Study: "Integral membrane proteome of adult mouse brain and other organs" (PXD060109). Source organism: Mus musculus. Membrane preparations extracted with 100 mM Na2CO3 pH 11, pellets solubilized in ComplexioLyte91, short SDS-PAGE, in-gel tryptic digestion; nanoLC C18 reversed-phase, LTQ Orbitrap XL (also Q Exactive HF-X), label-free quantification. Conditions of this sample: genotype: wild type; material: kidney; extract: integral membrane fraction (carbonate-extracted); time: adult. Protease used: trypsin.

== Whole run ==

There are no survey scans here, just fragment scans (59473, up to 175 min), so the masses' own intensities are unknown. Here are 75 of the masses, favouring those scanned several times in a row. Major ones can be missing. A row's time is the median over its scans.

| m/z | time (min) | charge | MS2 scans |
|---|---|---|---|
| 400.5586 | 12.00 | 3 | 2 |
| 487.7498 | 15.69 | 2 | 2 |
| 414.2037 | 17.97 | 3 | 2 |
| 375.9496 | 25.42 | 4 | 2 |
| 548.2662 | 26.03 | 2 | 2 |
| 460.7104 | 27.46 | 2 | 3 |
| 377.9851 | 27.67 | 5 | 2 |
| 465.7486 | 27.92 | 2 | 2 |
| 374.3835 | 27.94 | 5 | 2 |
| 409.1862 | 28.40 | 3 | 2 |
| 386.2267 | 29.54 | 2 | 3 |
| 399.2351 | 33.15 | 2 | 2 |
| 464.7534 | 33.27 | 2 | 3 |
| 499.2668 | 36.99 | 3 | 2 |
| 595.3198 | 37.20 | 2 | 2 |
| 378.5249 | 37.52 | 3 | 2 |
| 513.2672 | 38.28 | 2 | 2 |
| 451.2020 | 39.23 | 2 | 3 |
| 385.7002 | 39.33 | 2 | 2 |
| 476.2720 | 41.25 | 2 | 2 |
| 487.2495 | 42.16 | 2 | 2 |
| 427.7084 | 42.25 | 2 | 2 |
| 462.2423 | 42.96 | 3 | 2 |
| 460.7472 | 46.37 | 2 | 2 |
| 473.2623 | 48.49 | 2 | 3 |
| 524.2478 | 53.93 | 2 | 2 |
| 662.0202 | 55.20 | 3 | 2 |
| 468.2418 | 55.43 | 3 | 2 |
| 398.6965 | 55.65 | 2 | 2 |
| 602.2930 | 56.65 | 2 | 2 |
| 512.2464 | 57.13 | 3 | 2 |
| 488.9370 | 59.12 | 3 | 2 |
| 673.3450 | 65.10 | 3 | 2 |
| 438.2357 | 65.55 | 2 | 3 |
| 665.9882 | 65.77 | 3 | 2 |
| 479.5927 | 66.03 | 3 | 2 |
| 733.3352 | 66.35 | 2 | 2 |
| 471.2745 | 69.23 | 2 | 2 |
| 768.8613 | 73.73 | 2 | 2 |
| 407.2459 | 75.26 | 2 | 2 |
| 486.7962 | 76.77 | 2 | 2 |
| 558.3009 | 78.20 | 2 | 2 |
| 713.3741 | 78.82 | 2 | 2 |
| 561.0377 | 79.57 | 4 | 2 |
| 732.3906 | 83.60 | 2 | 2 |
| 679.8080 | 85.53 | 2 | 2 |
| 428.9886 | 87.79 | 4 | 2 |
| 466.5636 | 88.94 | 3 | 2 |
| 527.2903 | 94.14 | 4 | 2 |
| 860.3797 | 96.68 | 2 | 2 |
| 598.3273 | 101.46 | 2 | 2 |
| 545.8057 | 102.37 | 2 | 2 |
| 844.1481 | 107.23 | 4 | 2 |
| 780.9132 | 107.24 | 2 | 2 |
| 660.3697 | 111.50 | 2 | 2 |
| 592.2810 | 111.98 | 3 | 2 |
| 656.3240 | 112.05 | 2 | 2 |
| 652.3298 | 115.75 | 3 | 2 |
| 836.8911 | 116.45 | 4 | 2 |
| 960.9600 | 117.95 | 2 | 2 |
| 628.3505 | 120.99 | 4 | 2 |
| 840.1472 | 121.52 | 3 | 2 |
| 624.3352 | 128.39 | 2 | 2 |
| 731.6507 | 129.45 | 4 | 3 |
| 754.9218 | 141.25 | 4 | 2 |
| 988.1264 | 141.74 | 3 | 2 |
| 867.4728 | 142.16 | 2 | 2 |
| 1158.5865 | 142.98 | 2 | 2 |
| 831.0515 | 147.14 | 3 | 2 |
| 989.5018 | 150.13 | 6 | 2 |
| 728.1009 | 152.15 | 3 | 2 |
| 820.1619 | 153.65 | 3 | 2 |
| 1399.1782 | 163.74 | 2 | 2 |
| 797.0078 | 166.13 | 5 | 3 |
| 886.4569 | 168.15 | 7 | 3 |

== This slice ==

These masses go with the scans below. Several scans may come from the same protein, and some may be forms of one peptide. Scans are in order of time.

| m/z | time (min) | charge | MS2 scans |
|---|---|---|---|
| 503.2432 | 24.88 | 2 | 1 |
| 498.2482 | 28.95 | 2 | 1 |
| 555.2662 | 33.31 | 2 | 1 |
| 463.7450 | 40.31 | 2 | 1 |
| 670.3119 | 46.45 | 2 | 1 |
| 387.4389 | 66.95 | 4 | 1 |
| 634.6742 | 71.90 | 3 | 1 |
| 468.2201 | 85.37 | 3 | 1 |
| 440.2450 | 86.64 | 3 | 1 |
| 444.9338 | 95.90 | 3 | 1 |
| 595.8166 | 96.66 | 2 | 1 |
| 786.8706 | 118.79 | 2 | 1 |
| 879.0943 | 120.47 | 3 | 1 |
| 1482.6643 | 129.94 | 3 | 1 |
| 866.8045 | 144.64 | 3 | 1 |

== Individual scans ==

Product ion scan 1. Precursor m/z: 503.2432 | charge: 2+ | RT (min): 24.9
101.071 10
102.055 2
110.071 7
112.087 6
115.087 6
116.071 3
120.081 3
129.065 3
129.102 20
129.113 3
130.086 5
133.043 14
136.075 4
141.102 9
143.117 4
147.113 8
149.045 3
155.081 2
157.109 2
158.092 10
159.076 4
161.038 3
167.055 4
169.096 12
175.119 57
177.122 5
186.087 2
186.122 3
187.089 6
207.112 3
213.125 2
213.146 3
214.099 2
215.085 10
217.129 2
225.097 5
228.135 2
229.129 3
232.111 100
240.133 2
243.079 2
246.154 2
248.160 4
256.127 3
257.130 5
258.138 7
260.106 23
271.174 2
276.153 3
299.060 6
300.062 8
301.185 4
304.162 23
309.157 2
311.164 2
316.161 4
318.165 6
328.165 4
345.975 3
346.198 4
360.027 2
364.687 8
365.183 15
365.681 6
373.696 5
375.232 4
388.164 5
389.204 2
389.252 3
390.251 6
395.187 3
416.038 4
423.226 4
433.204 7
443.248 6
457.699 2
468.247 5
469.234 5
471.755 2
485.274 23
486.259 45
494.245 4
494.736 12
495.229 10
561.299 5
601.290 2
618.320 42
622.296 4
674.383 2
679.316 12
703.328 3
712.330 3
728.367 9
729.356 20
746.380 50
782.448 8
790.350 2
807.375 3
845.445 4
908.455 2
Call: C(cam)VQGKEER
Confidence in the match: 99%
From: Unconventional myosin-VI (Myo6, Q64331)
Peak identities:
imm(Q) 101.071
imm(E) 102.055
imm(R-NH3) 112.087
imm(R) 129.113
a1 133.043
y1-H2O 157.109
y1-NH3 158.092
y1 175.119
internal-QG 186.087
internal-GK 186.122
internal-VQ 228.135
a2 232.111
b2 260.106
y2 304.162
y6-H2O²⁺ 364.687
y6-NH3²⁺ 365.183
y6²⁺ 373.696
b3 388.164
y7²⁺ 423.226
y3 433.204
y4 561.299
y5-NH3 601.290
y5 618.320
y6-H2O 728.367
y6-NH3 729.356
y6 746.380
y7 845.445

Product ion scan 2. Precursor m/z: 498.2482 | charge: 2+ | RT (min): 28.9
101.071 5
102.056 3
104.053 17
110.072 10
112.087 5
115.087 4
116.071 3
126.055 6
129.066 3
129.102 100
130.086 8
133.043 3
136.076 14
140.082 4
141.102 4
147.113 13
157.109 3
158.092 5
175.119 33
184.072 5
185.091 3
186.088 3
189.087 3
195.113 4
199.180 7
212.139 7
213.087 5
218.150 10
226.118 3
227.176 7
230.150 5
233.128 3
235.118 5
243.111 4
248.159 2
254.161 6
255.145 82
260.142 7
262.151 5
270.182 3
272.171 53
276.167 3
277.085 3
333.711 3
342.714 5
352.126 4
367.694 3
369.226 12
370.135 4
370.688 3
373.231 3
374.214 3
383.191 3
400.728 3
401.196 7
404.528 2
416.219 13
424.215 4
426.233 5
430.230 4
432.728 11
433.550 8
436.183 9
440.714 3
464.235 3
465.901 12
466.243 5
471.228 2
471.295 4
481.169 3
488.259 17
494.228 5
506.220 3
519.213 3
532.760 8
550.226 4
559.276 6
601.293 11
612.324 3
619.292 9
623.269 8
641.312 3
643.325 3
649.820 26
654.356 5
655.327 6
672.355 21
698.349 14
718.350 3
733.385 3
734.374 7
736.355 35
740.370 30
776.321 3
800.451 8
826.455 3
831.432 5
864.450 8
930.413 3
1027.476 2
Call: MKLEM(ox)EAK
Confidence in the match: 90%
From: Unconventional myosin-VI (Myo6, Q64331)
Peak identities:
imm(E) 102.056
imm(M) 104.053
y1-H2O 129.102
y1-NH3 130.086
y1 147.113
y2 218.150
b2 260.142
b3 373.231
y7-CH4SO²⁺ 400.728
y7-NH3²⁺ 424.215
y4-CH4SO 430.230
y7²⁺ 432.728
y4 494.228
y5-CH4SO 559.276
y5 623.269
y6-CH4SO 672.355
y6-H2O 718.350
y6 736.355
y7-CH4SO 800.451
y7 864.450

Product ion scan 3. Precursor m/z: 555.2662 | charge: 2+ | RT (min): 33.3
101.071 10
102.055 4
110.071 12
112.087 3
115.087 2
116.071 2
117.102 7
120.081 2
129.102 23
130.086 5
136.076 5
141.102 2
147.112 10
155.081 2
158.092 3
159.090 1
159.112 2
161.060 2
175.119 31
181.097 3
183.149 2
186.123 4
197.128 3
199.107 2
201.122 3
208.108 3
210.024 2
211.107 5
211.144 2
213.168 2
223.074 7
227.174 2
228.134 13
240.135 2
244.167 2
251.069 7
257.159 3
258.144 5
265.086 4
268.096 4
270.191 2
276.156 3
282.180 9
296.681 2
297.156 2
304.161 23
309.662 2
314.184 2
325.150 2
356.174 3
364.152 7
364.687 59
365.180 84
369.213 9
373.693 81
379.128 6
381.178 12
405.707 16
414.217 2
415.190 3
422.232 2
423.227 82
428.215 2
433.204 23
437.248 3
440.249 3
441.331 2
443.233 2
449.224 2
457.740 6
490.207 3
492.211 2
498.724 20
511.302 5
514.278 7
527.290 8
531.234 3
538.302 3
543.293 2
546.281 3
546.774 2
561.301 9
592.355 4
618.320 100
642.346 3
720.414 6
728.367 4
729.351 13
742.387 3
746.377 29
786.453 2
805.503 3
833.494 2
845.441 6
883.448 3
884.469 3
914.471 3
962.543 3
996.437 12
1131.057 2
Relative to scan 1, the neutral mass is about 104.05 Da heavier. Recurring here: that scan's y2, y3, y4, y5, y6, y6²⁺, y7 and y7²⁺. Shifted by that mass: that scan's b2 to 364.152 (b3 here), b3 to 492.211 (b4 here).
Call: IC(triox)VQGKEER
Confidence in the match: 90%
From: Unconventional myosin-VI (Myo6, Q64331)
Peak identities:
imm(Q) 101.071
imm(E) 102.055
imm(R-NH3) 112.087
y1-NH3 158.092
y1 175.119
internal-GK 186.123
internal-C(triox)V-CO 223.074
internal-VQ 228.134
internal-KE-H2O 240.135
internal-C(triox)V 251.069
internal-KE 258.144
b2 265.086
y2 304.161
y5²⁺ 309.662
internal-QGK 314.184
b3 364.152
y6-H2O²⁺ 364.687
y6-NH3²⁺ 365.180
y6²⁺ 373.693
internal-C(triox)VQ 379.128
y7-H2O²⁺ 414.217
y3-H2O 415.190
y7²⁺ 423.227
y3 433.204
y8-NH3²⁺ 490.207
b4 492.211
y8²⁺ 498.724
y4-H2O 543.293
y4 561.301
y5 618.320
y6-H2O 728.367
y6-NH3 729.351
y6 746.377
y7 845.441
y8 996.437

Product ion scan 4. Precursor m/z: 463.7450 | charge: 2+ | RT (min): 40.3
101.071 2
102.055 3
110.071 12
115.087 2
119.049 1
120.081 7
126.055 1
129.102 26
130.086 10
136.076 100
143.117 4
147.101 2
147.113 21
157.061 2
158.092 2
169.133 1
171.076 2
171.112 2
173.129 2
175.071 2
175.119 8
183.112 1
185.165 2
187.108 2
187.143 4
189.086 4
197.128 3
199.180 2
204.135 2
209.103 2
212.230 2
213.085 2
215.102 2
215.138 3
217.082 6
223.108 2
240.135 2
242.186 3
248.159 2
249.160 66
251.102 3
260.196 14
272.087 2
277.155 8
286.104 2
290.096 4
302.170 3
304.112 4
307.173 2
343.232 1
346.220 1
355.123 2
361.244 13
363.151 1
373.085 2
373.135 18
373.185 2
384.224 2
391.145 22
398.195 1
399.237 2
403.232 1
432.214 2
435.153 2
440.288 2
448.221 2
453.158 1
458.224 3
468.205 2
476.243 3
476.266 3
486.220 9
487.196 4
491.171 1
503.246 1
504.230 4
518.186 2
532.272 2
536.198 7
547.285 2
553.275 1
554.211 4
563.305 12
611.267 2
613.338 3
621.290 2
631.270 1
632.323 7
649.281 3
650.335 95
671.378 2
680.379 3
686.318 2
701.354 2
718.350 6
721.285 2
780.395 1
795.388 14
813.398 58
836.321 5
Call: IYSSDTIK
Confidence in the match: 99%
From: Unconventional myosin-VI (Myo6, Q64331)
Peak identities:
y1-H2O 129.102
y1-NH3 130.086
imm(Y) 136.076
y1 147.113
internal-SS-H2O 157.061
internal-SS 175.071
internal-TI-CO 187.143
internal-DT-CO 189.086
internal-TI-H2O 197.128
internal-TI 215.138
internal-DT 217.082
internal-YS-CO 223.108
y2-H2O 242.186
a2 249.160
internal-YS 251.102
y2 260.196
internal-SSD-H2O 272.087
b2 277.155
internal-SDT-H2O 286.104
internal-SSD 290.096
internal-SDT 304.112
y3-H2O 343.232
y3 361.244
internal-SSDT 391.145
y7-H2O²⁺ 398.195
internal-YSSD 453.158
y4 476.266
y5 563.305
y6-H2O 632.323
b6-H2O 649.281
y6 650.335
y7-H2O 795.388
y7 813.398

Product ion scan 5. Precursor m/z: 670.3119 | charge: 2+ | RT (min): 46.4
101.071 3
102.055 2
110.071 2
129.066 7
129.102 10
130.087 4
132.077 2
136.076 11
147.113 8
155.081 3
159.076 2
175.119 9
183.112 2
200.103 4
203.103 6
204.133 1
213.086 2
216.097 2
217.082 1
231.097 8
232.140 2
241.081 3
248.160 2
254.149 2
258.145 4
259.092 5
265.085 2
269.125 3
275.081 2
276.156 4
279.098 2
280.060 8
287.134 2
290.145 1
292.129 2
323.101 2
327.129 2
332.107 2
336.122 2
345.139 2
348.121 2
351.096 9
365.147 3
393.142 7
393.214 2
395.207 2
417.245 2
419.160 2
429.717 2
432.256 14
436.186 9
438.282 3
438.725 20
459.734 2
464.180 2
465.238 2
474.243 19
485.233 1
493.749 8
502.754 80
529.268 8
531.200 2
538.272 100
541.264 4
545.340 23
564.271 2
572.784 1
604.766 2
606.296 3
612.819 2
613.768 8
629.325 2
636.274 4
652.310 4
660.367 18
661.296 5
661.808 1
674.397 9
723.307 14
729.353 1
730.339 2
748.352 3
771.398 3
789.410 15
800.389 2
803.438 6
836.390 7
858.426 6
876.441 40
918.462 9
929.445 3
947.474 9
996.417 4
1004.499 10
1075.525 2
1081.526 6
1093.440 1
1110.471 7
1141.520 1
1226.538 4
Call: LC(triox)AGASEDIREK
Confidence in the match: 90%
From: Unconventional myosin-VI (Myo6, Q64331)
Peak identities:
internal-AG-CO 101.071
imm(E) 102.055
internal-AG 129.066
y1-H2O 129.102
y1-NH3 130.087
y1 147.113
internal-AS 159.076
internal-AGA 200.103
internal-GAS 216.097
internal-SE 217.082
y2-H2O 258.145
b2 265.085
y2 276.156
internal-C(triox)AG 280.060
internal-AGAS 287.134
internal-SED 332.107
b3 336.122
internal-GASE 345.139
internal-C(triox)AGA 351.096
a4 365.147
b4 393.142
y6²⁺ 395.207
y7-H2O²⁺ 429.717
y3 432.256
a5 436.186
y7²⁺ 438.725
b5 464.180
y8-H2O²⁺ 465.238
y8²⁺ 474.243
y9-H2O²⁺ 493.749
y9²⁺ 502.754
y10-H2O²⁺ 529.268
y10²⁺ 538.272
y4 545.340
y11-H2O²⁺ 604.766
y11²⁺ 613.768
y5 660.367
y6-H2O 771.398
y6 789.410
y7-H2O 858.426
y7 876.441
y8 947.474
y9 1004.499
y11 1226.538

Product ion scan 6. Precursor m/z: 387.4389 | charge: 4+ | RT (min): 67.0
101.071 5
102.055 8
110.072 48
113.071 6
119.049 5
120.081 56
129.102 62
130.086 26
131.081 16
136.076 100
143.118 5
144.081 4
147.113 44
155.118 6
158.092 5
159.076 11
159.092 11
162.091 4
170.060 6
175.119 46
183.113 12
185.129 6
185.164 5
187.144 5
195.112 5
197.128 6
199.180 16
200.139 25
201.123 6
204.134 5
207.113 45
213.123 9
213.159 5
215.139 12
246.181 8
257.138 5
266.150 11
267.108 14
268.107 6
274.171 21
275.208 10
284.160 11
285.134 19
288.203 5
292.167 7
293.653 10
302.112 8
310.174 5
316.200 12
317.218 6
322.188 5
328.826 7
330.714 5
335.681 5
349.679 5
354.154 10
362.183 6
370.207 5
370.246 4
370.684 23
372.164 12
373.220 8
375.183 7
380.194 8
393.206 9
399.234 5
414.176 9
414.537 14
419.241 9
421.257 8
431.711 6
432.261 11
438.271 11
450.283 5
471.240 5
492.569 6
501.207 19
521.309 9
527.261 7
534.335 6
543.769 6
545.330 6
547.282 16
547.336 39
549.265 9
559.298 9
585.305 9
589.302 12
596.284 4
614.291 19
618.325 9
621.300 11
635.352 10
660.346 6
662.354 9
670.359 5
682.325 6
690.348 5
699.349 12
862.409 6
Call: ASFHELYNM(ox)YKK
Confidence in the match: 99%
From: Unconventional myosin-VI (Myo6, Q64331)
Peak identities:
imm(E) 102.055
imm(H) 110.072
imm(F) 120.081
y1-H2O 129.102
y1-NH3 130.086
a2 131.081
imm(Y) 136.076
y1 147.113
b2 159.076
y2 275.208
internal-SFH-H2O 354.154
internal-HEL-H2O 362.183
internal-SFH 372.164
internal-HEL 380.194
internal-FHE 414.176
y9³⁺ 414.537
y6²⁺ 431.711
y3 438.271
y11³⁺ 492.569
internal-SFHE 501.207
y4-CH4SO 521.309
internal-FHEL 527.261
y8-H2O²⁺ 543.769
y4 585.305
y9-CH4SO²⁺ 589.302
y9²⁺ 621.300
y5-CH4SO 635.352
y5-NH3 682.325
y5 699.349
y6 862.409

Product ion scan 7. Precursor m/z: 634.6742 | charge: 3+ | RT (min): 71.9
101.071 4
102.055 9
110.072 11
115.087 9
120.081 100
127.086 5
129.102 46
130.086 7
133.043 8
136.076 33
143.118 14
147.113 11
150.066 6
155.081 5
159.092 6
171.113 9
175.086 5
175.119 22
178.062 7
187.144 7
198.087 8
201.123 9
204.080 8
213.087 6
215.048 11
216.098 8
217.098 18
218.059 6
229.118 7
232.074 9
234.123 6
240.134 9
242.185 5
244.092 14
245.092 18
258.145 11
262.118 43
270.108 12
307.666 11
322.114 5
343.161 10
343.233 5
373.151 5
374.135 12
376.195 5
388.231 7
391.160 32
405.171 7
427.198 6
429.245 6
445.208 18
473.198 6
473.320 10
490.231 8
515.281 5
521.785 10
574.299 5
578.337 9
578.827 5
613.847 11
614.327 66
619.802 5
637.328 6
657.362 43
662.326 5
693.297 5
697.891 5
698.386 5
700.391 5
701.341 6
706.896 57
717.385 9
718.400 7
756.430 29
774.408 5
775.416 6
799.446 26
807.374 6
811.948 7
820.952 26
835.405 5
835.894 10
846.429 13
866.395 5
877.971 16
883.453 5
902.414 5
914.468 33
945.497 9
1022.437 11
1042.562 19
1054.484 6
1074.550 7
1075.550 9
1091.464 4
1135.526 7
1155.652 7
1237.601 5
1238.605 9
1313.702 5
Call: FNEVVSALKDGKPEVNR
Confidence in the match: 99%
From: Unconventional myosin-VI (Myo6, Q64331)
Peak identities:
imm(E) 102.055
imm(F) 120.081
y1 175.119
internal-EV-CO 201.123
internal-NE-CO 216.098
internal-EV 229.118
a2 234.123
internal-VSA-H2O 240.134
internal-LK 242.185
internal-NE 244.092
b2-NH3 245.092
internal-VSA 258.145
b2 262.118
y5²⁺ 307.666
internal-NEV 343.161
b3-H2O 373.151
b3-NH3 374.135
y3 388.231
b3 391.160
internal-KDGK 429.245
b4-NH3 473.198
b4 490.231
y9²⁺ 521.785
y11²⁺ 613.847
y5 614.327
y12²⁺ 657.362
y13-H2O²⁺ 697.891
y13-NH3²⁺ 698.386
y13²⁺ 706.896
y14²⁺ 756.430
y7 799.446
y15-H2O²⁺ 811.948
y15²⁺ 820.952
y16²⁺ 877.971
y8 914.468
y9 1042.562
y10 1155.652
y12 1313.702

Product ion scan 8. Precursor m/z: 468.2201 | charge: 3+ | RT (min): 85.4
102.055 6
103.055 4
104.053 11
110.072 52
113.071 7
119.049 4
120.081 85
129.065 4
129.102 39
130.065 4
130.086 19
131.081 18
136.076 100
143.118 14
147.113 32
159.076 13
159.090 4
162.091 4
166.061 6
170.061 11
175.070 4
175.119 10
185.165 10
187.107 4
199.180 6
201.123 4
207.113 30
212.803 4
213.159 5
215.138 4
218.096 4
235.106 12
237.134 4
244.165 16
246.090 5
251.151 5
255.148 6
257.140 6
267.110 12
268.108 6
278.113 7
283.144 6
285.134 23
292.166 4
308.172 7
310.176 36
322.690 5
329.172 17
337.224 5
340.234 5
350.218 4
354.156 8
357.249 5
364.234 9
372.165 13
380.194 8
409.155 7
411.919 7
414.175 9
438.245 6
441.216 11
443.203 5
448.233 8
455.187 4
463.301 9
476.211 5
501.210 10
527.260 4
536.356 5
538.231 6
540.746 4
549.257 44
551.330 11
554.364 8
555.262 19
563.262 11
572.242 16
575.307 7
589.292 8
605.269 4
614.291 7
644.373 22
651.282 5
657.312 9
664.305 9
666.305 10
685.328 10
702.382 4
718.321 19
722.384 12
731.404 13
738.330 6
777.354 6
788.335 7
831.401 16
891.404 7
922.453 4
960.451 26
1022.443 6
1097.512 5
Compared with scan 6, the neutral mass is about 144.09 Da lighter. Shared peaks include scan 6's b2 and y1. Moved by the same mass, divided by the ion's charge: that scan's y4 to 441.216 (y3 here), y5 to 555.262 (y4 here), y6 to 718.321 (y5 here), y9²⁺ to 549.257 (y8²⁺ here).
Call: ASFHELYNMYK
Confidence in the match: 99%
From: Unconventional myosin-VI (Myo6, Q64331)
Peak identities:
imm(E) 102.055
imm(M) 104.053
imm(H) 110.072
imm(F) 120.081
y1-H2O 129.102
y1-NH3 130.086
a2 131.081
imm(Y) 136.076
y1 147.113
b2 159.076
internal-SF-CO 207.113
internal-NM-CO 218.096
internal-SF 235.106
internal-NM 246.090
internal-FH-CO 257.140
internal-HE 267.110
internal-YN 278.113
internal-FH 285.134
y2-H2O 292.166
y2 310.176
internal-SFH-H2O 354.156
internal-SFH 372.165
internal-HEL 380.194
internal-YNM 409.155
internal-FHE 414.175
y3 441.216
b4 443.203
internal-SFHE 501.210
internal-FHEL 527.260
y4-NH3 538.231
y8-NH3²⁺ 540.746
y8²⁺ 549.257
y4 555.262
b5 572.242
y10²⁺ 666.305
b6 685.328
y5 718.321
y6 831.401
y7 960.451
y8 1097.512

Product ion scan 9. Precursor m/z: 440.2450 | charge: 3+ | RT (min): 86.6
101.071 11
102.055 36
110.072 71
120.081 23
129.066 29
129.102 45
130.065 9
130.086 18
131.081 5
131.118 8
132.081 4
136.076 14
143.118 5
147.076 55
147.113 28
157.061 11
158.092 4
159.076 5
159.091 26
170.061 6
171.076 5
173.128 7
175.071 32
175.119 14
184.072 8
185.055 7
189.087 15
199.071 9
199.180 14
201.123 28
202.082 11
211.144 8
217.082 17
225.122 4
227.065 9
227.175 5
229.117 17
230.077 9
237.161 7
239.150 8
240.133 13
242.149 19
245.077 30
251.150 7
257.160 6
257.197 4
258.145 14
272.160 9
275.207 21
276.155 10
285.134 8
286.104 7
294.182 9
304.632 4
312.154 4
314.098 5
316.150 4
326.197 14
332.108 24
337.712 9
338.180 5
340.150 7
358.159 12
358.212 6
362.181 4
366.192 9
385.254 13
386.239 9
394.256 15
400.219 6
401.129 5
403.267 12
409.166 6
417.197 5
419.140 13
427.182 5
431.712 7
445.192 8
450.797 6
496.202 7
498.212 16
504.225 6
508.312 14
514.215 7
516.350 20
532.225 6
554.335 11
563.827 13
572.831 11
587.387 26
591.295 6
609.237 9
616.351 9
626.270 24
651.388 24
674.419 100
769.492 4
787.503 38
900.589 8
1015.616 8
Call: SSEDLLSALQKK
Confidence in the match: 99%
From: Unconventional myosin-VI (Myo6, Q64331)
Peak identities:
imm(Q) 101.071
imm(E) 102.055
y1-H2O 129.102
y1-NH3 130.086
a2 147.076
y1 147.113
b2-H2O 157.061
b2 175.071
y2-H2O 257.197
internal-LSA 272.160
y2 275.207
b3-H2O 286.104
internal-SED-H2O 314.098
internal-SED 332.108
y6²⁺ 337.712
internal-EDL-H2O 340.150
internal-EDL 358.159
y7-H2O²⁺ 385.254
y3-NH3 386.239
y7²⁺ 394.256
internal-SALQ 400.219
b4-H2O 401.129
y3 403.267
b4 419.140
internal-SEDL 445.192
y8²⁺ 450.797
y9²⁺ 508.312
b5-H2O 514.215
y4 516.350
b5 532.225
y10-H2O²⁺ 563.827
y10²⁺ 572.831
y5 587.387
y11²⁺ 616.351
y6 674.419
y7-H2O 769.492
y7 787.503
y8 900.589
y9 1015.616

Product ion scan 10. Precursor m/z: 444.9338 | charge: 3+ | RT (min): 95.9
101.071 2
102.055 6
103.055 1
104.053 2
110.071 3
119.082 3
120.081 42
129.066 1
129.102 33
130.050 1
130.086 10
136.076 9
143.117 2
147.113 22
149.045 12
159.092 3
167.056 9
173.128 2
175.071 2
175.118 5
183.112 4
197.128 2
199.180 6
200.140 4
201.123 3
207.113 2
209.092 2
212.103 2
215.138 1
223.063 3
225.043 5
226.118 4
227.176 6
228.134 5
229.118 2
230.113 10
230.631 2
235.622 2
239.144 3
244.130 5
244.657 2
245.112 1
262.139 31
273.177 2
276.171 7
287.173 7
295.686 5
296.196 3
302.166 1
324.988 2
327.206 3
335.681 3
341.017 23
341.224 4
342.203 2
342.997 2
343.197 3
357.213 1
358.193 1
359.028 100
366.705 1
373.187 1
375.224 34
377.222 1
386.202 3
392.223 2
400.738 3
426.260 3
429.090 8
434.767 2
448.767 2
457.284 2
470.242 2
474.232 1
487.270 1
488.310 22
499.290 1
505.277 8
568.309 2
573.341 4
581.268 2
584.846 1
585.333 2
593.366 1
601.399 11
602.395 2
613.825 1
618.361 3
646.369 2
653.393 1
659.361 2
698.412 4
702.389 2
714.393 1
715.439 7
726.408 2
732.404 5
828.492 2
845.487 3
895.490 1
Call: FKTQLNLLLDK
Confidence in the match: 99%
From: Unconventional myosin-VI (Myo6, Q64331)
Peak identities:
imm(Q) 101.071
imm(F) 120.081
y1-H2O 129.102
y1-NH3 130.086
y1 147.113
y2-H2O 244.130
y4²⁺ 244.657
y2-NH3 245.112
y2 262.139
b2 276.171
internal-LLD 342.203
internal-TQL 343.197
y3-H2O 357.213
y3-NH3 358.193
b6²⁺ 366.705
y3 375.224
b3 377.222
b4-H2O 487.270
y4 488.310
b4 505.277
b10-H2O²⁺ 584.846
b10-NH3²⁺ 585.333
y10²⁺ 593.366
y5 601.399
b5 618.361
y6-NH3 698.412
b6-H2O 714.393
y6 715.439
b6 732.404
b7 845.487

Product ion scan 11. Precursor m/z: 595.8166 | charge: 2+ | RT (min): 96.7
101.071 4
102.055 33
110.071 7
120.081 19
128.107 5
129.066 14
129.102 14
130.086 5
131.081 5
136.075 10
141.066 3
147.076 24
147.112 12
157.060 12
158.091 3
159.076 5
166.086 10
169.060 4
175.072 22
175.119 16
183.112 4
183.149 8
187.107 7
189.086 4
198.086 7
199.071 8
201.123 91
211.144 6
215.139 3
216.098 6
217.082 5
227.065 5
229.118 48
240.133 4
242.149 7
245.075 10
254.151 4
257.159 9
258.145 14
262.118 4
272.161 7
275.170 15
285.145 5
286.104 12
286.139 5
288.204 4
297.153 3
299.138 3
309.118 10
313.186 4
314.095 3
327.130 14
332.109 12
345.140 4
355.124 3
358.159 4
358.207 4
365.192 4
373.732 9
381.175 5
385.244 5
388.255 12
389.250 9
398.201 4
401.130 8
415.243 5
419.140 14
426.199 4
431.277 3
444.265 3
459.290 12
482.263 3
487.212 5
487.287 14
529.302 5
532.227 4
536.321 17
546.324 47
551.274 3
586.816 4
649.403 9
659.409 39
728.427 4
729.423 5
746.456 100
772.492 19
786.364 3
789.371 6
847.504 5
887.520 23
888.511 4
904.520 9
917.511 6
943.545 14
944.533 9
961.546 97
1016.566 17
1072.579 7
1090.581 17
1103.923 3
Compared with scan 9, the neutral mass is about 128.09 Da lighter. Recurring here: scan 9's b2, b4, b5 and y1. Moved by the same mass: that scan's y3 to 275.170 (y2 here), y4 to 388.255 (y3 here), y5 to 459.290 (y4 here), y6 to 546.324 (y5 here), y7 to 659.409 (y6 here).
Call: SSEDLLSALQK
Confidence in the match: 99%
From: Unconventional myosin-VI (Myo6, Q64331)
Peak identities:
imm(Q) 101.071
imm(E) 102.055
y1-H2O 129.102
y1-NH3 130.086
a2 147.076
y1 147.112
b2-H2O 157.060
b2 175.072
internal-LSA-H2O 254.151
y2-H2O 257.159
y2-NH3 258.145
internal-LSA 272.161
y2 275.170
b3-H2O 286.104
internal-ALQ 313.186
internal-SED 332.109
internal-EDL 358.159
internal-LLSA 385.244
y3 388.255
b4-H2O 401.130
b4 419.140
y8²⁺ 444.265
y4 459.290
y5-NH3 529.302
b5 532.227
y5 546.324
parent-H2O²⁺ 586.816
y6 659.409
y7 772.492
y8 887.520
y9 1016.566
Apparently also in the isolation window: VEGGTPLFTLR, charge 2, m/z 595.33; its peaks: y1 175.119, b2 229.118, b3 286.139, y2 288.204, y3 389.250, y4 536.321, y5 649.403, y6 746.456, y7 847.504, y8 904.520, y9 961.546, y10 1090.581

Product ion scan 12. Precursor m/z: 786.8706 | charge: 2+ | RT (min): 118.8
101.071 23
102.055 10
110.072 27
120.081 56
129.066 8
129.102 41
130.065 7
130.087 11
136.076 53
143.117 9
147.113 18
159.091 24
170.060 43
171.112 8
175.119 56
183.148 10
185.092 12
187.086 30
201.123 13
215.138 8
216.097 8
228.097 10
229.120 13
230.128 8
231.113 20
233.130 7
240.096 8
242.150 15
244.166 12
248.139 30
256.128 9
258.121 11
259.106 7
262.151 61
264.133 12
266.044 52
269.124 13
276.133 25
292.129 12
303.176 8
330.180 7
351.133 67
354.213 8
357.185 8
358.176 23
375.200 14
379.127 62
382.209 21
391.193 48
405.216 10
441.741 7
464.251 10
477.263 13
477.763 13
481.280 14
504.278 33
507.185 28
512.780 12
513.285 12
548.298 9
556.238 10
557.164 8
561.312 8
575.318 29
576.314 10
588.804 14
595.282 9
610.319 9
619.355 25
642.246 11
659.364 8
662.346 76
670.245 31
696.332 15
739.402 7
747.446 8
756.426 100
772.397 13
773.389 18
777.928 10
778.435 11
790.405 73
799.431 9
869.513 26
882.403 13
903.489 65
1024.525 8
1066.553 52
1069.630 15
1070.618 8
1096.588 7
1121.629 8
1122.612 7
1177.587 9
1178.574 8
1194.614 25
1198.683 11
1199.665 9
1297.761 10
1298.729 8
Call: C(triox)GGIQYLQSAIESR
Confidence in the match: 85%
From: Unconventional myosin-VI (Myo6, Q64331)
Peak identities:
imm(Q) 101.071
imm(E) 102.055
imm(Y) 136.076
y1 175.119
y2 262.151
b3 266.044
a4 351.133
b4 379.127
y3 391.193
internal-IQY 405.216
y4 504.278
b5 507.185
y5 575.318
y10-H2O²⁺ 588.804
y6 662.346
b6 670.245
y7-H2O 772.397
y7 790.405
y8 903.489
y9 1066.553
y10-NH3 1177.587
y10 1194.614

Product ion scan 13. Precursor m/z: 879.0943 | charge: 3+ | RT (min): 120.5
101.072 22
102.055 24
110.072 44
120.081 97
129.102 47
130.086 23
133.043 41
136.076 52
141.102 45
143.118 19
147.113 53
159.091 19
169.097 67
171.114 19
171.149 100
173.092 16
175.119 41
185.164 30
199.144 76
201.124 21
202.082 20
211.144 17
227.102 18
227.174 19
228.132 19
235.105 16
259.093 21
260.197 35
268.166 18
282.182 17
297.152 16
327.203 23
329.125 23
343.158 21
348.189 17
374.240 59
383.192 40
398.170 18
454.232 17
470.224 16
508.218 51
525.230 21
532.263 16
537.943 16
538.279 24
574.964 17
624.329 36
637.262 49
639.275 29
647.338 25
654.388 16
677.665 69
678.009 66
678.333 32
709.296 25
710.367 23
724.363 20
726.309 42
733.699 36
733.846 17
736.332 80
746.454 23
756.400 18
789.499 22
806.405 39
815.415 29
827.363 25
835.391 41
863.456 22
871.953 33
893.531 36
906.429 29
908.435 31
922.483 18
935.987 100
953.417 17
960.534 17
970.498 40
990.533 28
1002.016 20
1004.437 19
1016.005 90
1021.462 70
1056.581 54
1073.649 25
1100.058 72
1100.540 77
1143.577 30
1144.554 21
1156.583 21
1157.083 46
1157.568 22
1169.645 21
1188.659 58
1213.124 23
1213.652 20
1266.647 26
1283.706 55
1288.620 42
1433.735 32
Call: VVAGVLHLGNIDFEEAGSTSGGC(triox)NLK
Confidence in the match: 40%
From: Unconventional myosin-VI (Myo6, Q64331), if the peptide is right
Peak identities:
imm(E) 102.055
imm(H) 110.072
imm(F) 120.081
y1-H2O 129.102
y1-NH3 130.086
y1 147.113
a2 171.149
b2 199.144
internal-SGG 202.082
y2 260.197
b4 327.203
internal-NID 343.158
y3 374.240
y4 525.230
y6 639.275
y7 726.309
b8 789.499
y8 827.363
b11 1073.649

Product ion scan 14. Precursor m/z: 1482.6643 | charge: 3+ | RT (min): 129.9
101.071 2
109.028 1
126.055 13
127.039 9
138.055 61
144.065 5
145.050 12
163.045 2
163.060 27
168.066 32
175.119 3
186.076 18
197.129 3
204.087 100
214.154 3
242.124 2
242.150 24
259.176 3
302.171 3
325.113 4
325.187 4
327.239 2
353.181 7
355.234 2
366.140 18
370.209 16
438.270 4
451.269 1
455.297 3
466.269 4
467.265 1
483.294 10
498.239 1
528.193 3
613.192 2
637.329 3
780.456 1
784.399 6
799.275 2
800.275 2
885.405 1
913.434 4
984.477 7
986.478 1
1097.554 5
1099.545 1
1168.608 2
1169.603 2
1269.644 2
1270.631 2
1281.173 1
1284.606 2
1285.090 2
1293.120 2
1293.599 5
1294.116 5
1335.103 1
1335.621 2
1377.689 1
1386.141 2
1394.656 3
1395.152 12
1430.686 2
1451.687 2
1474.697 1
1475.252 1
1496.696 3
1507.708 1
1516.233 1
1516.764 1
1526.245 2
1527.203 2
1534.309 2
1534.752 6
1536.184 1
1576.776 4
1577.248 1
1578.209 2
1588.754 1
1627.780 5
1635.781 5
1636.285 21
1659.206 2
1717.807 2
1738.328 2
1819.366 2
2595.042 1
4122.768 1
Call: unassigned

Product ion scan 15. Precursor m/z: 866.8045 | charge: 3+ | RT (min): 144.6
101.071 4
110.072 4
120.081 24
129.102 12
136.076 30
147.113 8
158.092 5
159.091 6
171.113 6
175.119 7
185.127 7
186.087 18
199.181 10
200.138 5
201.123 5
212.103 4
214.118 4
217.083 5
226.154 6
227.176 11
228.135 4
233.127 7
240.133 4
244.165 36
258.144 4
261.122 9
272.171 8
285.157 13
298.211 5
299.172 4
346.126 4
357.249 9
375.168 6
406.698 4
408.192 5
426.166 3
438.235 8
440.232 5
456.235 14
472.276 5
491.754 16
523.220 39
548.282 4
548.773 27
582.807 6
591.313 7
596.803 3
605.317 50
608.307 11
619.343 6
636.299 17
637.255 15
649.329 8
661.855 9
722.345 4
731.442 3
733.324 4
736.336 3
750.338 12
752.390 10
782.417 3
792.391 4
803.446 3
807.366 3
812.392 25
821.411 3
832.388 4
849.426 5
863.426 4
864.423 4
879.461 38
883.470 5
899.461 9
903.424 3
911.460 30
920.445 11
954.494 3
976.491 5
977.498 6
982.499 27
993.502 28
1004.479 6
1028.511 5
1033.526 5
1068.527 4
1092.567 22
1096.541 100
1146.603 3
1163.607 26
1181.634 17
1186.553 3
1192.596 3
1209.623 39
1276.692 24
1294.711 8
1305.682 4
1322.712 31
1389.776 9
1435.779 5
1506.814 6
Call: DRIYTYVANILIAVNPYFDIPK
Confidence in the match: 99%
From: Unconventional myosin-VI (Myo6, Q64331)
Peak identities:
imm(F) 120.081
y1-H2O 129.102
imm(Y) 136.076
y1 147.113
internal-AN-CO 158.092
internal-VA 171.113
internal-IA 185.127
internal-AN 186.087
internal-IL-CO 199.181
internal-NI-CO 200.138
internal-NP 212.103
internal-VN 214.118
y2-H2O 226.154
internal-IL 227.176
internal-NI 228.135
internal-PY-CO 233.127
y2 244.165
internal-PY 261.122
internal-VAN 285.157
internal-LIA 298.211
internal-ANI 299.172
y3 357.249
internal-NPY 375.168
b6²⁺ 406.698
internal-PYF 408.192
internal-YFD 426.166
y7²⁺ 440.232
b7²⁺ 456.235
y4 472.276
b8²⁺ 491.754
internal-PYFD 523.220
b4 548.282
b9²⁺ 548.773
b10-NH3²⁺ 596.803
b10²⁺ 605.317
y5 619.343
internal-PYFDI 636.299
b5 649.329
b11²⁺ 661.855
b14²⁺ 803.446
b6 812.392
y7 879.461
a7 883.470
b7 911.460
b8 982.499
y8 993.502
y9 1092.567
b9 1096.541
y10 1163.607
a10 1181.634
b10-NH3 1192.596
b10 1209.623
y11 1276.692
a11 1294.711
b11-NH3 1305.682
b11 1322.712
y12 1389.776
b12 1435.779
b13 1506.814

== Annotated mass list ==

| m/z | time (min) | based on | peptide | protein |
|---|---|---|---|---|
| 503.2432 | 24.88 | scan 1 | C(cam)VQGKEER | Myo6 |
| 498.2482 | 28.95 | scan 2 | MKLEM(ox)EAK | Myo6 |
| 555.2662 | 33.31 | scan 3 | IC(triox)VQGKEER | Myo6 |
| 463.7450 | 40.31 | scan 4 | IYSSDTIK | Myo6 |
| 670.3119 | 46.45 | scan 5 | LC(triox)AGASEDIREK | Myo6 |
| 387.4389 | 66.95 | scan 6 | ASFHELYNM(ox)YKK | Myo6 |
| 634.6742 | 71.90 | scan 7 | FNEVVSALKDGKPEVNR | Myo6 |
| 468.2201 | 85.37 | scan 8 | ASFHELYNMYK | Myo6 |
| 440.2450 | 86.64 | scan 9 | SSEDLLSALQKK | Myo6 |
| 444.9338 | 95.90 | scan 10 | FKTQLNLLLDK | Myo6 |
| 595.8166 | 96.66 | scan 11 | SSEDLLSALQK | Myo6 |
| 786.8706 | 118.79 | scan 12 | C(triox)GGIQYLQSAIESR | Myo6 |
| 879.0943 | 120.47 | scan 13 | VVAGVLHLGNIDFEEAGSTSGGC(triox)NLK (only a guess) | Myo6, if the peptide is right |
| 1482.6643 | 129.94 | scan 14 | no label | - |
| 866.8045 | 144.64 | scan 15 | DRIYTYVANILIAVNPYFDIPK | Myo6 |

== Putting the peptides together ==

- Scans 1, 2, 3, 4, 5, 6, 7, 8, 9, 10, 11, 12 and 15: 13 peptides of Unconventional myosin-VI (Myo6, Q64331). These scans cover residues 84-113, 235-243, 251-262, 647-657, 709-720, 853-869, 905-916, 956-963 and 1233-1246 of its 1262 residues. Scan 13 may belong here too.